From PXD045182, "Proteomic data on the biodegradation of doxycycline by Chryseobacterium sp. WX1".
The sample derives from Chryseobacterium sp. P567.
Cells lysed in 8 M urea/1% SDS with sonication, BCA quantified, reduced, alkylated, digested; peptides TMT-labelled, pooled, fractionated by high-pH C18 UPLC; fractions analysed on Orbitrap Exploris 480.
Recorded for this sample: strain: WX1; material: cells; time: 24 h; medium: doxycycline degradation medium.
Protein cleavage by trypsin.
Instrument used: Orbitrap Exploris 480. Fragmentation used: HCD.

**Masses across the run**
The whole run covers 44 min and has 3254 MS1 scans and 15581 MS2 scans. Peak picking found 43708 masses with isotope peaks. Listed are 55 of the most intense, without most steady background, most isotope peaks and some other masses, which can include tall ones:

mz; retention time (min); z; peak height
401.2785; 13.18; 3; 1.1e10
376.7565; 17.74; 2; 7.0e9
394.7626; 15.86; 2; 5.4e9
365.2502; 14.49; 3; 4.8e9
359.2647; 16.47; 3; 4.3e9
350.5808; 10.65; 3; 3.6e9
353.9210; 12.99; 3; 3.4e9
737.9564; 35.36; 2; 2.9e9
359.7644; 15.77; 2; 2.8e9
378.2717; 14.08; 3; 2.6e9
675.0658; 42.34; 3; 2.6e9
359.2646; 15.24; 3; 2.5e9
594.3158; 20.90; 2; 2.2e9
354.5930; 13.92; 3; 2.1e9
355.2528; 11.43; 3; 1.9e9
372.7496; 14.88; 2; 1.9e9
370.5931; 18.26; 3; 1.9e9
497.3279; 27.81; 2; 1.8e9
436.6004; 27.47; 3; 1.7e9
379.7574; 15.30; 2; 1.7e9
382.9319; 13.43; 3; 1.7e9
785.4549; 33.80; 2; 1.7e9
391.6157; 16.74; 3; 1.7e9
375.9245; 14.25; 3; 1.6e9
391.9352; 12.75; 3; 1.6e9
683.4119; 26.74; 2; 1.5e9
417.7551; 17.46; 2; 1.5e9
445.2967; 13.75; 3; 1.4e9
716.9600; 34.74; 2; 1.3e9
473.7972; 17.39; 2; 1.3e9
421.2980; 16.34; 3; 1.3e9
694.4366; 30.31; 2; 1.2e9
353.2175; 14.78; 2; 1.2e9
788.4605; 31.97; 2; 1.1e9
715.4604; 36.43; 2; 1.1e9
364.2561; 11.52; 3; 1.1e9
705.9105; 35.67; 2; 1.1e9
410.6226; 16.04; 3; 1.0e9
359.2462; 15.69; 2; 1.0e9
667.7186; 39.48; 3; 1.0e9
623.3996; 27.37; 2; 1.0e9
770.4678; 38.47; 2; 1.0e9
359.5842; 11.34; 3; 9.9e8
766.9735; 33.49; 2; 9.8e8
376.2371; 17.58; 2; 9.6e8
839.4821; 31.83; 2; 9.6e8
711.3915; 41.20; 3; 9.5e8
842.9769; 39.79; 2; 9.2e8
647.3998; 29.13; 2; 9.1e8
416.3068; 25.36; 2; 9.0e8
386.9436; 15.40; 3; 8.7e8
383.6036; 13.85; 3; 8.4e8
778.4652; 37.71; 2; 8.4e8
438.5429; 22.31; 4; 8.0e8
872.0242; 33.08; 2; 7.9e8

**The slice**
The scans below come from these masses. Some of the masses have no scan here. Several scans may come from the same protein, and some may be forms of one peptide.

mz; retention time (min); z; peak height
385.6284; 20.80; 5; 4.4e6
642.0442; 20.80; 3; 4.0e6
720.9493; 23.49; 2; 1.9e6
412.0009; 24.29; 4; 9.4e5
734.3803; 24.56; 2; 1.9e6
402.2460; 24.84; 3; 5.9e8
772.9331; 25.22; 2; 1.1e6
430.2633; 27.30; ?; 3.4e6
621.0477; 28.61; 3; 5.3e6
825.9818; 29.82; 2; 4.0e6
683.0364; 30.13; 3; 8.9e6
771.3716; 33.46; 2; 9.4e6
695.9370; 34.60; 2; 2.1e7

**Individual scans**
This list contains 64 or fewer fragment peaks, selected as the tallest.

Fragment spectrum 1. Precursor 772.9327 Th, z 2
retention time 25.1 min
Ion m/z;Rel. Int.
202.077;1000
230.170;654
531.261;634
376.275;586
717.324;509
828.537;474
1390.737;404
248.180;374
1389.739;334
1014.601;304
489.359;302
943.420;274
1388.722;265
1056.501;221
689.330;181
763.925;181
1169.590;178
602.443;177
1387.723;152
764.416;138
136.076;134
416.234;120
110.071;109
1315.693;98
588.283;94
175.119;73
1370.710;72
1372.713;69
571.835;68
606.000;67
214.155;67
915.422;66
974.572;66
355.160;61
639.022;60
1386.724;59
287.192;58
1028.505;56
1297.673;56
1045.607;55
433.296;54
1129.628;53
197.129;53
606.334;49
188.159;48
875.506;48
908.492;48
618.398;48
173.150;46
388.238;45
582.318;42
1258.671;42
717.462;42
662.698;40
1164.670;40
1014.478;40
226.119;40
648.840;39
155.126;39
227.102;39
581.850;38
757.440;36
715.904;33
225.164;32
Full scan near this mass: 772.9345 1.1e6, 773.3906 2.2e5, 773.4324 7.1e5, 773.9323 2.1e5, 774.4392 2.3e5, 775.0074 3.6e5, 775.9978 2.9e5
Interpretation: (+229.16)-GEN(+0.98)GEPELIK(+229.16)
Confidence in the match: 0.99
Close rivals: -
Explained peaks:
mz,ion
230.170,tag ion
531.261,b_3
376.275,y_1
717.324,b_5
828.537,y_5
1014.601,y_7
489.359,y_2
943.420,b_7
1056.501,b_8
689.330,a_5
763.925,precursor-H2O 2+
1169.590,b_9
602.443,y_3
764.416,precursor-NH3 2+
416.234,b_2
588.283,b_4
915.422,a_7
287.192,b_1
1028.505,a_8
1129.628,y_8
388.238,a_2
1258.671,y_9
227.102,int EP

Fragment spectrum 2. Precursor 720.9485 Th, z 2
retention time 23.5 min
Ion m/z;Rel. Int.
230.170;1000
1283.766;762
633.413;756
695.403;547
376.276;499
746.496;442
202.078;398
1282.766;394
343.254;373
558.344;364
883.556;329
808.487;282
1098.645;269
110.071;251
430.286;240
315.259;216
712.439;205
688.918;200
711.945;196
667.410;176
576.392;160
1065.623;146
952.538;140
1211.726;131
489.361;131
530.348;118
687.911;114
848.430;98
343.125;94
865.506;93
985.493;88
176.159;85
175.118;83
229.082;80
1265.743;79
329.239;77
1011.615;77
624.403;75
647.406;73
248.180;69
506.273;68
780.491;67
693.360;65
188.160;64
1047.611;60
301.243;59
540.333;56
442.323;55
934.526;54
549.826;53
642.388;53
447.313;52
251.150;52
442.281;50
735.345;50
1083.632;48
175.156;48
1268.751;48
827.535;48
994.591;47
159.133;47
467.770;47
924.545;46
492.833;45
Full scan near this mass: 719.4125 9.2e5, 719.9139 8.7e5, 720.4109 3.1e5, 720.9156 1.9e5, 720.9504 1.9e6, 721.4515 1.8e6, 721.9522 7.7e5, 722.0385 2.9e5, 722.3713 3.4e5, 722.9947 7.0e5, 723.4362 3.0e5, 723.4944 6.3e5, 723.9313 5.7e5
Interpretation: (+229.16)-LSQHLGSIK(+229.16)
Confidence in the match: 0.99
Close rivals: -
Explained peaks:
mz,ion
230.170,tag ion
633.413,y_4
695.403,b_4
376.276,y_1
746.496,y_5
343.254,b_1
558.344,b_3
883.556,y_6
808.487,b_5
1098.645,y_8
110.071,imm H
430.286,b_2
315.259,a_1
712.439,precursor-NH3 2+
711.945,precursor-H2O 2+
667.410,a_4
576.392,y_3
1065.623,b_8
952.538,b_7
489.361,y_2
530.348,a_3
865.506,b_6
1011.615,y_7
780.491,a_5
1047.611,b_8-H2O
540.333,b_3-H2O
934.526,b_7-H2O
549.826,y_8 2+
251.150,int HL
442.281,y_6 2+
994.591,y_7-NH3
467.770,b_7-H2O 2+
924.545,a_7

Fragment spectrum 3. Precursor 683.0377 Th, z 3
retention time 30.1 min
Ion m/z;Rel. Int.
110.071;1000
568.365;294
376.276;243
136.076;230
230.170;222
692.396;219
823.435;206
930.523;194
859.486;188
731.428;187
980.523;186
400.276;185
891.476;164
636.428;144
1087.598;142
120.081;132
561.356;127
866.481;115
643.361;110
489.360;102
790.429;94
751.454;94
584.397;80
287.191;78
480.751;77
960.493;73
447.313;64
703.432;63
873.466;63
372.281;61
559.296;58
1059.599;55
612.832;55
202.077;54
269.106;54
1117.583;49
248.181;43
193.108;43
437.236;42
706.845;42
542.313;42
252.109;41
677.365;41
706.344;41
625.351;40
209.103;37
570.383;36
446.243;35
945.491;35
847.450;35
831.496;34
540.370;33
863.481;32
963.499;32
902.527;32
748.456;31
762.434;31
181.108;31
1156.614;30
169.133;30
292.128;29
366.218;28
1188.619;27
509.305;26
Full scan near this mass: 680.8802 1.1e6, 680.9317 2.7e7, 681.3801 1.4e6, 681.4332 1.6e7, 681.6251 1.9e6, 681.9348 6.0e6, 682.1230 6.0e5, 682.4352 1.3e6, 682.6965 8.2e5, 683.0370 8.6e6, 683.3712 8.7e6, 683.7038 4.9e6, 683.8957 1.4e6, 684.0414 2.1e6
Interpretation: (+229.16)-GPASTFTPVHMMNAK(+229.16)
Confidence in the match: 0.90
Close rivals: -
Explained peaks:
mz,ion
110.071,imm H
376.276,y_1
230.170,tag ion
692.396,y_4
823.435,y_5
891.476,b_7
1087.598,b_9
120.081,imm F
561.356,y_3
643.361,b_5
790.429,b_6
287.191,b_1
480.751,y_6 2+
960.493,y_6
447.313,y_2
873.466,b_7-H2O
1059.599,a_9
612.832,b_10 2+
269.106,int HM
542.313,b_4
677.365,precursor-NH3 3+
625.351,b_5-H2O
863.481,a_7
762.434,a_6
1156.614,y_8

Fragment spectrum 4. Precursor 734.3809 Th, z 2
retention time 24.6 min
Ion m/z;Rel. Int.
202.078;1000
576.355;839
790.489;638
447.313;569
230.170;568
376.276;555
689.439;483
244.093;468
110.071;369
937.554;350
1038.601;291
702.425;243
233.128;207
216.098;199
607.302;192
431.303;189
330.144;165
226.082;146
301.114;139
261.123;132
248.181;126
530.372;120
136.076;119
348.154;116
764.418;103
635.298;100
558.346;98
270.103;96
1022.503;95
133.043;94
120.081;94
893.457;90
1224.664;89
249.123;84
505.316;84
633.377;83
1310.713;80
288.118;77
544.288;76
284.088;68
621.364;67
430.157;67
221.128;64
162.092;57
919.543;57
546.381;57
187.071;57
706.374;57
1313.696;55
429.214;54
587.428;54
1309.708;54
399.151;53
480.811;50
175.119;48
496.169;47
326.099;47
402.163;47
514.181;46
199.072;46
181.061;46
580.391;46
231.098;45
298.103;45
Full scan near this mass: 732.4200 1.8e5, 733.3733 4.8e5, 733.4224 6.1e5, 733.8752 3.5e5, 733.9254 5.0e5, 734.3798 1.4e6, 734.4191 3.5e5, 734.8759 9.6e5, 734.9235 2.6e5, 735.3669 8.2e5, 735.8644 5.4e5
Interpretation: NEGETFTLEAK(+229.16)
Confidence in the match: 0.99
Close rivals: -
Explained peaks:
mz,ion
576.355,y_3
790.489,y_5
447.313,y_2
230.170,tag ion
376.276,y_1
689.439,y_4
244.093,b_2
937.554,y_6
1038.601,y_7
216.098,a_2
226.082,b_2-H2O
301.114,b_3
558.346,y_3-H2O
120.081,imm F
1224.664,y_9
249.123,int TF
288.118,int GET
284.088,b_3-NH3
430.157,b_4
221.128,int TF-CO
919.543,y_6-H2O
187.071,int EG
402.163,a_4
514.181,b_5-NH3
231.098,int ET

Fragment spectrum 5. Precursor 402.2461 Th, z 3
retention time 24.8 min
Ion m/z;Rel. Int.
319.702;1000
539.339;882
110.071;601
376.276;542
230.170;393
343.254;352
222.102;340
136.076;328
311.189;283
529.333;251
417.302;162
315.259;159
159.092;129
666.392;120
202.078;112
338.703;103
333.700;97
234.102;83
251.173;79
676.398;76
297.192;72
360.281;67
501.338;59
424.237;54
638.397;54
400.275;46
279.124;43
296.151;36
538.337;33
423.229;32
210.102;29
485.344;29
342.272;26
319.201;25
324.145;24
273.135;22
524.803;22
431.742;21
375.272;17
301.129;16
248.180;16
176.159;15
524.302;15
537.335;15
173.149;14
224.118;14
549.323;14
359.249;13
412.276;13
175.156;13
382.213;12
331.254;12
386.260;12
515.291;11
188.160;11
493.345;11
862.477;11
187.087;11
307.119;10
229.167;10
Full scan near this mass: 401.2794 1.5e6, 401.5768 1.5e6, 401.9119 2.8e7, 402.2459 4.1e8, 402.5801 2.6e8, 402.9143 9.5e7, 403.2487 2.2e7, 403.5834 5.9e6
Interpretation: no peptide assigned

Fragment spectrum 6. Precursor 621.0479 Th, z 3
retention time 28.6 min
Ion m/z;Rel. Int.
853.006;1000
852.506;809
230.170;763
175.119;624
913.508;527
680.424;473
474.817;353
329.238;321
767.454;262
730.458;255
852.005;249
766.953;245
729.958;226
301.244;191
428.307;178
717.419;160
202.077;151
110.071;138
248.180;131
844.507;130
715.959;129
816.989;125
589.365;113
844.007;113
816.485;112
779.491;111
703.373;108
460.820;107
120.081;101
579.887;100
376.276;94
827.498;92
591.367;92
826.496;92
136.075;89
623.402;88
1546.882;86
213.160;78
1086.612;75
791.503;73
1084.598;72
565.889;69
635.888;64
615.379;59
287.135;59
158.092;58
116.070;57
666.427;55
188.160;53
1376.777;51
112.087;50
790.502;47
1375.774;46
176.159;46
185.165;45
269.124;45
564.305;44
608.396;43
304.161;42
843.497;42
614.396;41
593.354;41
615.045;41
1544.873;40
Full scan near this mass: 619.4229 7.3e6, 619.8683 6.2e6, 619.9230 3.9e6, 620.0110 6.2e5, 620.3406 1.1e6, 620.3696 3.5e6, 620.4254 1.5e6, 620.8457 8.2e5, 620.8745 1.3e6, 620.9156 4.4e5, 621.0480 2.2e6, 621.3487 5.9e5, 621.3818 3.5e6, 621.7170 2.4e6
Interpretation: (+229.16)-VVYK(+229.16)PISNVVER
Confidence in the match: 0.99
Close rivals: -
Explained peaks:
mz,ion
230.170,tag ion
175.119,y_1
913.508,y_8
680.424,b_8 2+
474.817,b_4 2+
329.238,b_1
767.454,y_11 2+ isotope
730.458,b_9 2+ isotope
766.953,y_11 2+
729.958,b_9 2+
301.244,a_1
428.307,b_2
717.419,y_10 2+
844.507,b_11 2+ isotope
844.007,b_11 2+
779.491,b_10 2+
703.373,y_6
579.887,b_6 2+
591.367,b_3
136.075,imm Y
623.402,b_7 2+
635.888,y_9 2+
615.379,precursor-H2O 3+ isotope
287.135,y_2-NH3
158.092,y_1-NH3
112.087,imm R-NH3
304.161,y_2
614.396,b_7-H2O 2+
615.045,precursor-H2O 3+

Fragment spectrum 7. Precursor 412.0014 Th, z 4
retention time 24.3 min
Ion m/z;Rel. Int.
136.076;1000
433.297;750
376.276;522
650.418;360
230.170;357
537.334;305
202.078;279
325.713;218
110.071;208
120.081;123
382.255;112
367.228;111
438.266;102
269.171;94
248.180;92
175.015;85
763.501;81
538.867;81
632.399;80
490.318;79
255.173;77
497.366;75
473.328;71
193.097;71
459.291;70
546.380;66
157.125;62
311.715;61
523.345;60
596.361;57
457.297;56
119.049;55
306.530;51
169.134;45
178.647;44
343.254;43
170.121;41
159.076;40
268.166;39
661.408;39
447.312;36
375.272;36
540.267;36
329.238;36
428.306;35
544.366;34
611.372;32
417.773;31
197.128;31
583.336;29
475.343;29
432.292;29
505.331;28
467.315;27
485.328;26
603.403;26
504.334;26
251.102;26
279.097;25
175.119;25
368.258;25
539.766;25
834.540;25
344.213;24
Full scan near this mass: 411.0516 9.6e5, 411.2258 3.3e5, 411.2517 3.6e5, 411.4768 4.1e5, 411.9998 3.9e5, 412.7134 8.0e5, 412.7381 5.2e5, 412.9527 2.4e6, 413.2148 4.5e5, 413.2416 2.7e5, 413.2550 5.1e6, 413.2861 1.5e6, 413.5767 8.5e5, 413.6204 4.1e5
Interpretation: (+229.16)-HAVILATGGYGK(+229.16)
Confidence in the match: 0.99
Close rivals: -
Explained peaks:
mz,ion
136.076,imm Y
433.297,y_2
376.276,y_1
650.418,b_4
230.170,tag ion
537.334,b_3
325.713,b_4 2+
110.071,imm H
382.255,b_5 2+
367.228,b_1
438.266,b_2
269.171,b_3 2+
763.501,b_5
459.291,b_7-H2O 2+
596.361,y_3
159.076,int TG
417.773,b_6 2+
834.540,b_6

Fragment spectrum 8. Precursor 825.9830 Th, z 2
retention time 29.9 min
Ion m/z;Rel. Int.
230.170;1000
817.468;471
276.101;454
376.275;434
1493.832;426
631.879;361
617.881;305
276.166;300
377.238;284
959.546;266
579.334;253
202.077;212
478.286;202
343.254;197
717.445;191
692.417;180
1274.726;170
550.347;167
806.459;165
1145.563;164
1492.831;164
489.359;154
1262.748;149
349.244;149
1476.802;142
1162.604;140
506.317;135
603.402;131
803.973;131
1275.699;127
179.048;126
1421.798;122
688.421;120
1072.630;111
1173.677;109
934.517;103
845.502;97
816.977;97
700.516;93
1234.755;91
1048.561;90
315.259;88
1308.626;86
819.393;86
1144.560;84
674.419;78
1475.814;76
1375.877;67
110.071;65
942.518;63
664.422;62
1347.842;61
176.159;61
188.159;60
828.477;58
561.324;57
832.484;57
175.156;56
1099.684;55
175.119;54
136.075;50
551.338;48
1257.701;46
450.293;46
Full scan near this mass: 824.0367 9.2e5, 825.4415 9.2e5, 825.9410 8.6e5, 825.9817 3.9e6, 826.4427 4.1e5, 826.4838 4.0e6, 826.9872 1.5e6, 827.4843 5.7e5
Interpretation: (+229.16)-FTTLNQNNLK(+229.16)
Confidence in the match: 0.99
Close rivals: -
Explained peaks:
mz,ion
230.170,tag ion
817.468,precursor-NH3 2+
376.275,y_1
377.238,b_1
959.546,y_6
579.334,b_3
478.286,b_2
717.445,y_4
692.417,b_4
1274.726,y_9
806.459,b_5
489.359,y_2
349.244,a_1
1162.604,b_8
603.402,y_3
1275.699,b_9
1072.630,y_7
1173.677,y_8
934.517,b_6
845.502,y_5
816.977,precursor-H2O 2+
1048.561,b_7
942.518,y_6-NH3
664.422,a_4
828.477,y_5-NH3
561.324,b_3-H2O
551.338,a_3
450.293,a_2

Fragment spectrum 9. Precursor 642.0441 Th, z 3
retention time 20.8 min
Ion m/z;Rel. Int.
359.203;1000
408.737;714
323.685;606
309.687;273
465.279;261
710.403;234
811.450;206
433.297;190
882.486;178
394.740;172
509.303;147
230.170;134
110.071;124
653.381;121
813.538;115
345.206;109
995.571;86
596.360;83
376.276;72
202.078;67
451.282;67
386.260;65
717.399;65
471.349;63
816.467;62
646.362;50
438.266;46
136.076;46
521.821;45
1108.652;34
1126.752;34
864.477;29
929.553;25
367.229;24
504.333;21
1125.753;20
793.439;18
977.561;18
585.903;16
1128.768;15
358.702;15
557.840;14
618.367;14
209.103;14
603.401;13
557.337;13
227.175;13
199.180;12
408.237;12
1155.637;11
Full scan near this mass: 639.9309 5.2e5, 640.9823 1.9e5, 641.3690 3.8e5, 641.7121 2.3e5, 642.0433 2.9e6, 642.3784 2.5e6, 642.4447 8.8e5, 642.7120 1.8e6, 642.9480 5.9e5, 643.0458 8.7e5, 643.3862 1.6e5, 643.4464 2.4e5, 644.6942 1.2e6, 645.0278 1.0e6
Against scan 7, the neutral mass is about 279.13 Da heavier. Shared peaks include that scan's b_1, b_2, y_1, y_2 and y_3. Moved by the same mass, divided by the ion's charge: that scan's b_3 to 816.467 (b_6 here), b_3 2+ to 408.737 (b_6 2+ here), b_4 to 929.553 (b_7 here), b_4 2+ to 465.279 (b_7 2+ here), b_5 2+ to 521.821 (b_8 2+ here).
Interpretation: (+229.16)-HAAHAVILATGGYGK(+229.16)
Confidence in the match: 0.99
Close rivals: -
Explained peaks:
mz,ion
359.203,b_5 2+
408.737,b_6 2+
323.685,b_4 2+
465.279,b_7 2+
710.403,y_5
811.450,y_6
433.297,y_2
882.486,y_7
509.303,b_3
230.170,tag ion
110.071,imm H
653.381,y_4
995.571,y_8
596.360,y_3
376.276,y_1
717.399,b_5
816.467,b_6
646.362,b_4
438.266,b_2
136.076,imm Y
521.821,b_8 2+
1108.652,y_9
864.477,y_7-H2O
929.553,b_7
367.229,b_1
793.439,y_6-H2O
977.561,y_8-H2O
557.840,b_9 2+ isotope
618.367,a_4
209.103,int AH
557.337,b_9 2+
227.175,int IL
199.180,int IL-CO

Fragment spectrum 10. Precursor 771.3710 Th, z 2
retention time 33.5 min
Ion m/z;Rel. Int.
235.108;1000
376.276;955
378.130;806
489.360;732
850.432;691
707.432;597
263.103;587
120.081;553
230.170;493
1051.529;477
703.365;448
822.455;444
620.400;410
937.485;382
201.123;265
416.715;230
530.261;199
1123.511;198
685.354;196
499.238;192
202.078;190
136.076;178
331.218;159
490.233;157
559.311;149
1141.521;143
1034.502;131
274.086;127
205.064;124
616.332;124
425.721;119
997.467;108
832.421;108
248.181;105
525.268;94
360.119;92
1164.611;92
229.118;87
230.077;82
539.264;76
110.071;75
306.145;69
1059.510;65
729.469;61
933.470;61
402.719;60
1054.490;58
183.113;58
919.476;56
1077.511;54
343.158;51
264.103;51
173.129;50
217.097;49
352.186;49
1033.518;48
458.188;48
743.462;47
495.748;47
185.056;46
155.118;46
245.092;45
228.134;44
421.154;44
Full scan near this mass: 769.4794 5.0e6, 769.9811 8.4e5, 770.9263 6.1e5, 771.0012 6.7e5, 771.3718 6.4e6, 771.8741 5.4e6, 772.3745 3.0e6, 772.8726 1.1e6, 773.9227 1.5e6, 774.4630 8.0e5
Interpretation: DFDLNDDSMLK(+229.16)
Confidence in the match: 0.99
Close rivals: -
Explained peaks:
mz,ion
235.108,a_2
376.276,y_1
378.130,b_3
489.360,y_2
707.432,y_4
263.103,b_2
120.081,imm F
230.170,tag ion
1051.529,y_7
822.455,y_5
620.400,y_3
937.485,y_6
201.123,int DL-CO
490.233,int FDLN
1034.502,y_7-NH3
360.119,b_3-H2O
1164.611,y_8
229.118,int DL
230.077,int ND
919.476,y_6-H2O
1033.518,y_7-H2O
458.188,int DLND
245.092,b_2-H2O
228.134,int LN

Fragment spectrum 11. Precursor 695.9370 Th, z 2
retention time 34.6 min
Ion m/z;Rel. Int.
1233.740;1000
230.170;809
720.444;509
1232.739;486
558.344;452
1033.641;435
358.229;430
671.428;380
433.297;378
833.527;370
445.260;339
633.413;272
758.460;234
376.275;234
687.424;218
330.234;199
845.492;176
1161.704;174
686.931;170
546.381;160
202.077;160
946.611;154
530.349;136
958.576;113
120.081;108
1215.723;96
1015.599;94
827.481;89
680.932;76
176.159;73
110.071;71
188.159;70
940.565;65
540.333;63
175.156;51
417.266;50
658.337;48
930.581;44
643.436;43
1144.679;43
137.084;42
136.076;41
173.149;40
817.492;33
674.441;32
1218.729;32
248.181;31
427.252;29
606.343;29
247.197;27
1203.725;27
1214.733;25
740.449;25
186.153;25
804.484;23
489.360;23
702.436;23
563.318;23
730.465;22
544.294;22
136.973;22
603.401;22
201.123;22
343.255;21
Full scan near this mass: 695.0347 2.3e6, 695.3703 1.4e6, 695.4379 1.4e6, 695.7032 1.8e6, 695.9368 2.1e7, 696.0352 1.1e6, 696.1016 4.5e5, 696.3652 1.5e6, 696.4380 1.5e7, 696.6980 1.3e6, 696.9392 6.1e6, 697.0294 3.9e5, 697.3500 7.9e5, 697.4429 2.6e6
Interpretation: (+229.16)-QSLLSSLGK(+229.16)
Confidence in the match: 0.99
Close rivals: -
Explained peaks:
mz,ion
230.170,tag ion
720.444,y_5
558.344,b_3
1033.641,y_8
358.229,b_1
671.428,b_4
433.297,y_2
833.527,y_6
445.260,b_2
633.413,y_4
758.460,b_5
376.275,y_1
687.424,precursor-NH3 2+
330.234,a_1
845.492,b_6
686.931,precursor-H2O 2+
546.381,y_3
946.611,y_7
530.349,a_3
958.576,b_7
1015.599,b_8
827.481,b_6-H2O
940.565,b_7-H2O
540.333,b_3-H2O
417.266,y_6 2+
930.581,a_7
643.436,a_4
817.492,a_6
427.252,b_2-H2O
740.449,b_5-H2O
702.436,y_5-H2O
730.465,a_5
201.123,int SL

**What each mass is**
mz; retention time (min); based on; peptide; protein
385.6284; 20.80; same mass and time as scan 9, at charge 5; (+229.16)-HAAHAVILATGGYGK(+229.16); succinate dehydrogenase (A0A411DJG2)
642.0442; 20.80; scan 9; (+229.16)-HAAHAVILATGGYGK(+229.16); succinate dehydrogenase (A0A411DJG2)
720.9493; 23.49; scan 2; (+229.16)-LSQHLGSIK(+229.16); DNA recombination protein RmuC (A0A411DNS2)
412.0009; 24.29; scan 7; (+229.16)-HAVILATGGYGK(+229.16); succinate dehydrogenase (A0A411DJG2)
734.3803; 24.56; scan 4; NEGETFTLEAK(+229.16); Pirin family protein (A0A411DQ38)
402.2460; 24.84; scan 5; unknown; -
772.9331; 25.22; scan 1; (+229.16)-GEN(+0.98)GEPELIK(+229.16); succinate dehydrogenase (A0A411DJG2)
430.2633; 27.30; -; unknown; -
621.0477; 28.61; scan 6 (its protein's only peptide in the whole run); (+229.16)-VVYK(+229.16)PISNVVER; histidine kinase (A0A411DNK1) (rests on one peptide)
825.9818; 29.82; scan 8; (+229.16)-FTTLNQNNLK(+229.16); a variant or close relative of DNA recombination protein RmuC (A0A411DNS2)
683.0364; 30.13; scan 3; (+229.16)-GPASTFTPVHMMNAK(+229.16); Pirin family protein (A0A411DQ38)
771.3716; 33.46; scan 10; DFDLNDDSMLK(+229.16); DUF47 domain-containing protein (A0A1Z3VXT4)
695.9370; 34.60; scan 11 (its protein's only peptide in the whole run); (+229.16)-QSLLSSLGK(+229.16); ABC transporter permease (A0A411DPI4) (rests on one peptide)

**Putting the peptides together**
- Scans 1, 7 and 9: 3 peptides of succinate dehydrogenase (EU348_04610, A0A411DJG2, Chryseobacterium indologenes). These scans cover residues 217-231 and 613-622 of its 638 residues.
- Scans 2 and 8: 2 peptides of DNA recombination protein RmuC (EU348_12435, A0A411DNS2, Chryseobacterium indologenes) or of its close relatives.
- Scans 3 and 4: 2 peptides of Pirin family protein (EU348_15335, A0A411DQ38, Chryseobacterium indologenes). These scans cover residues 175-189 and 233-243 of its 291 residues.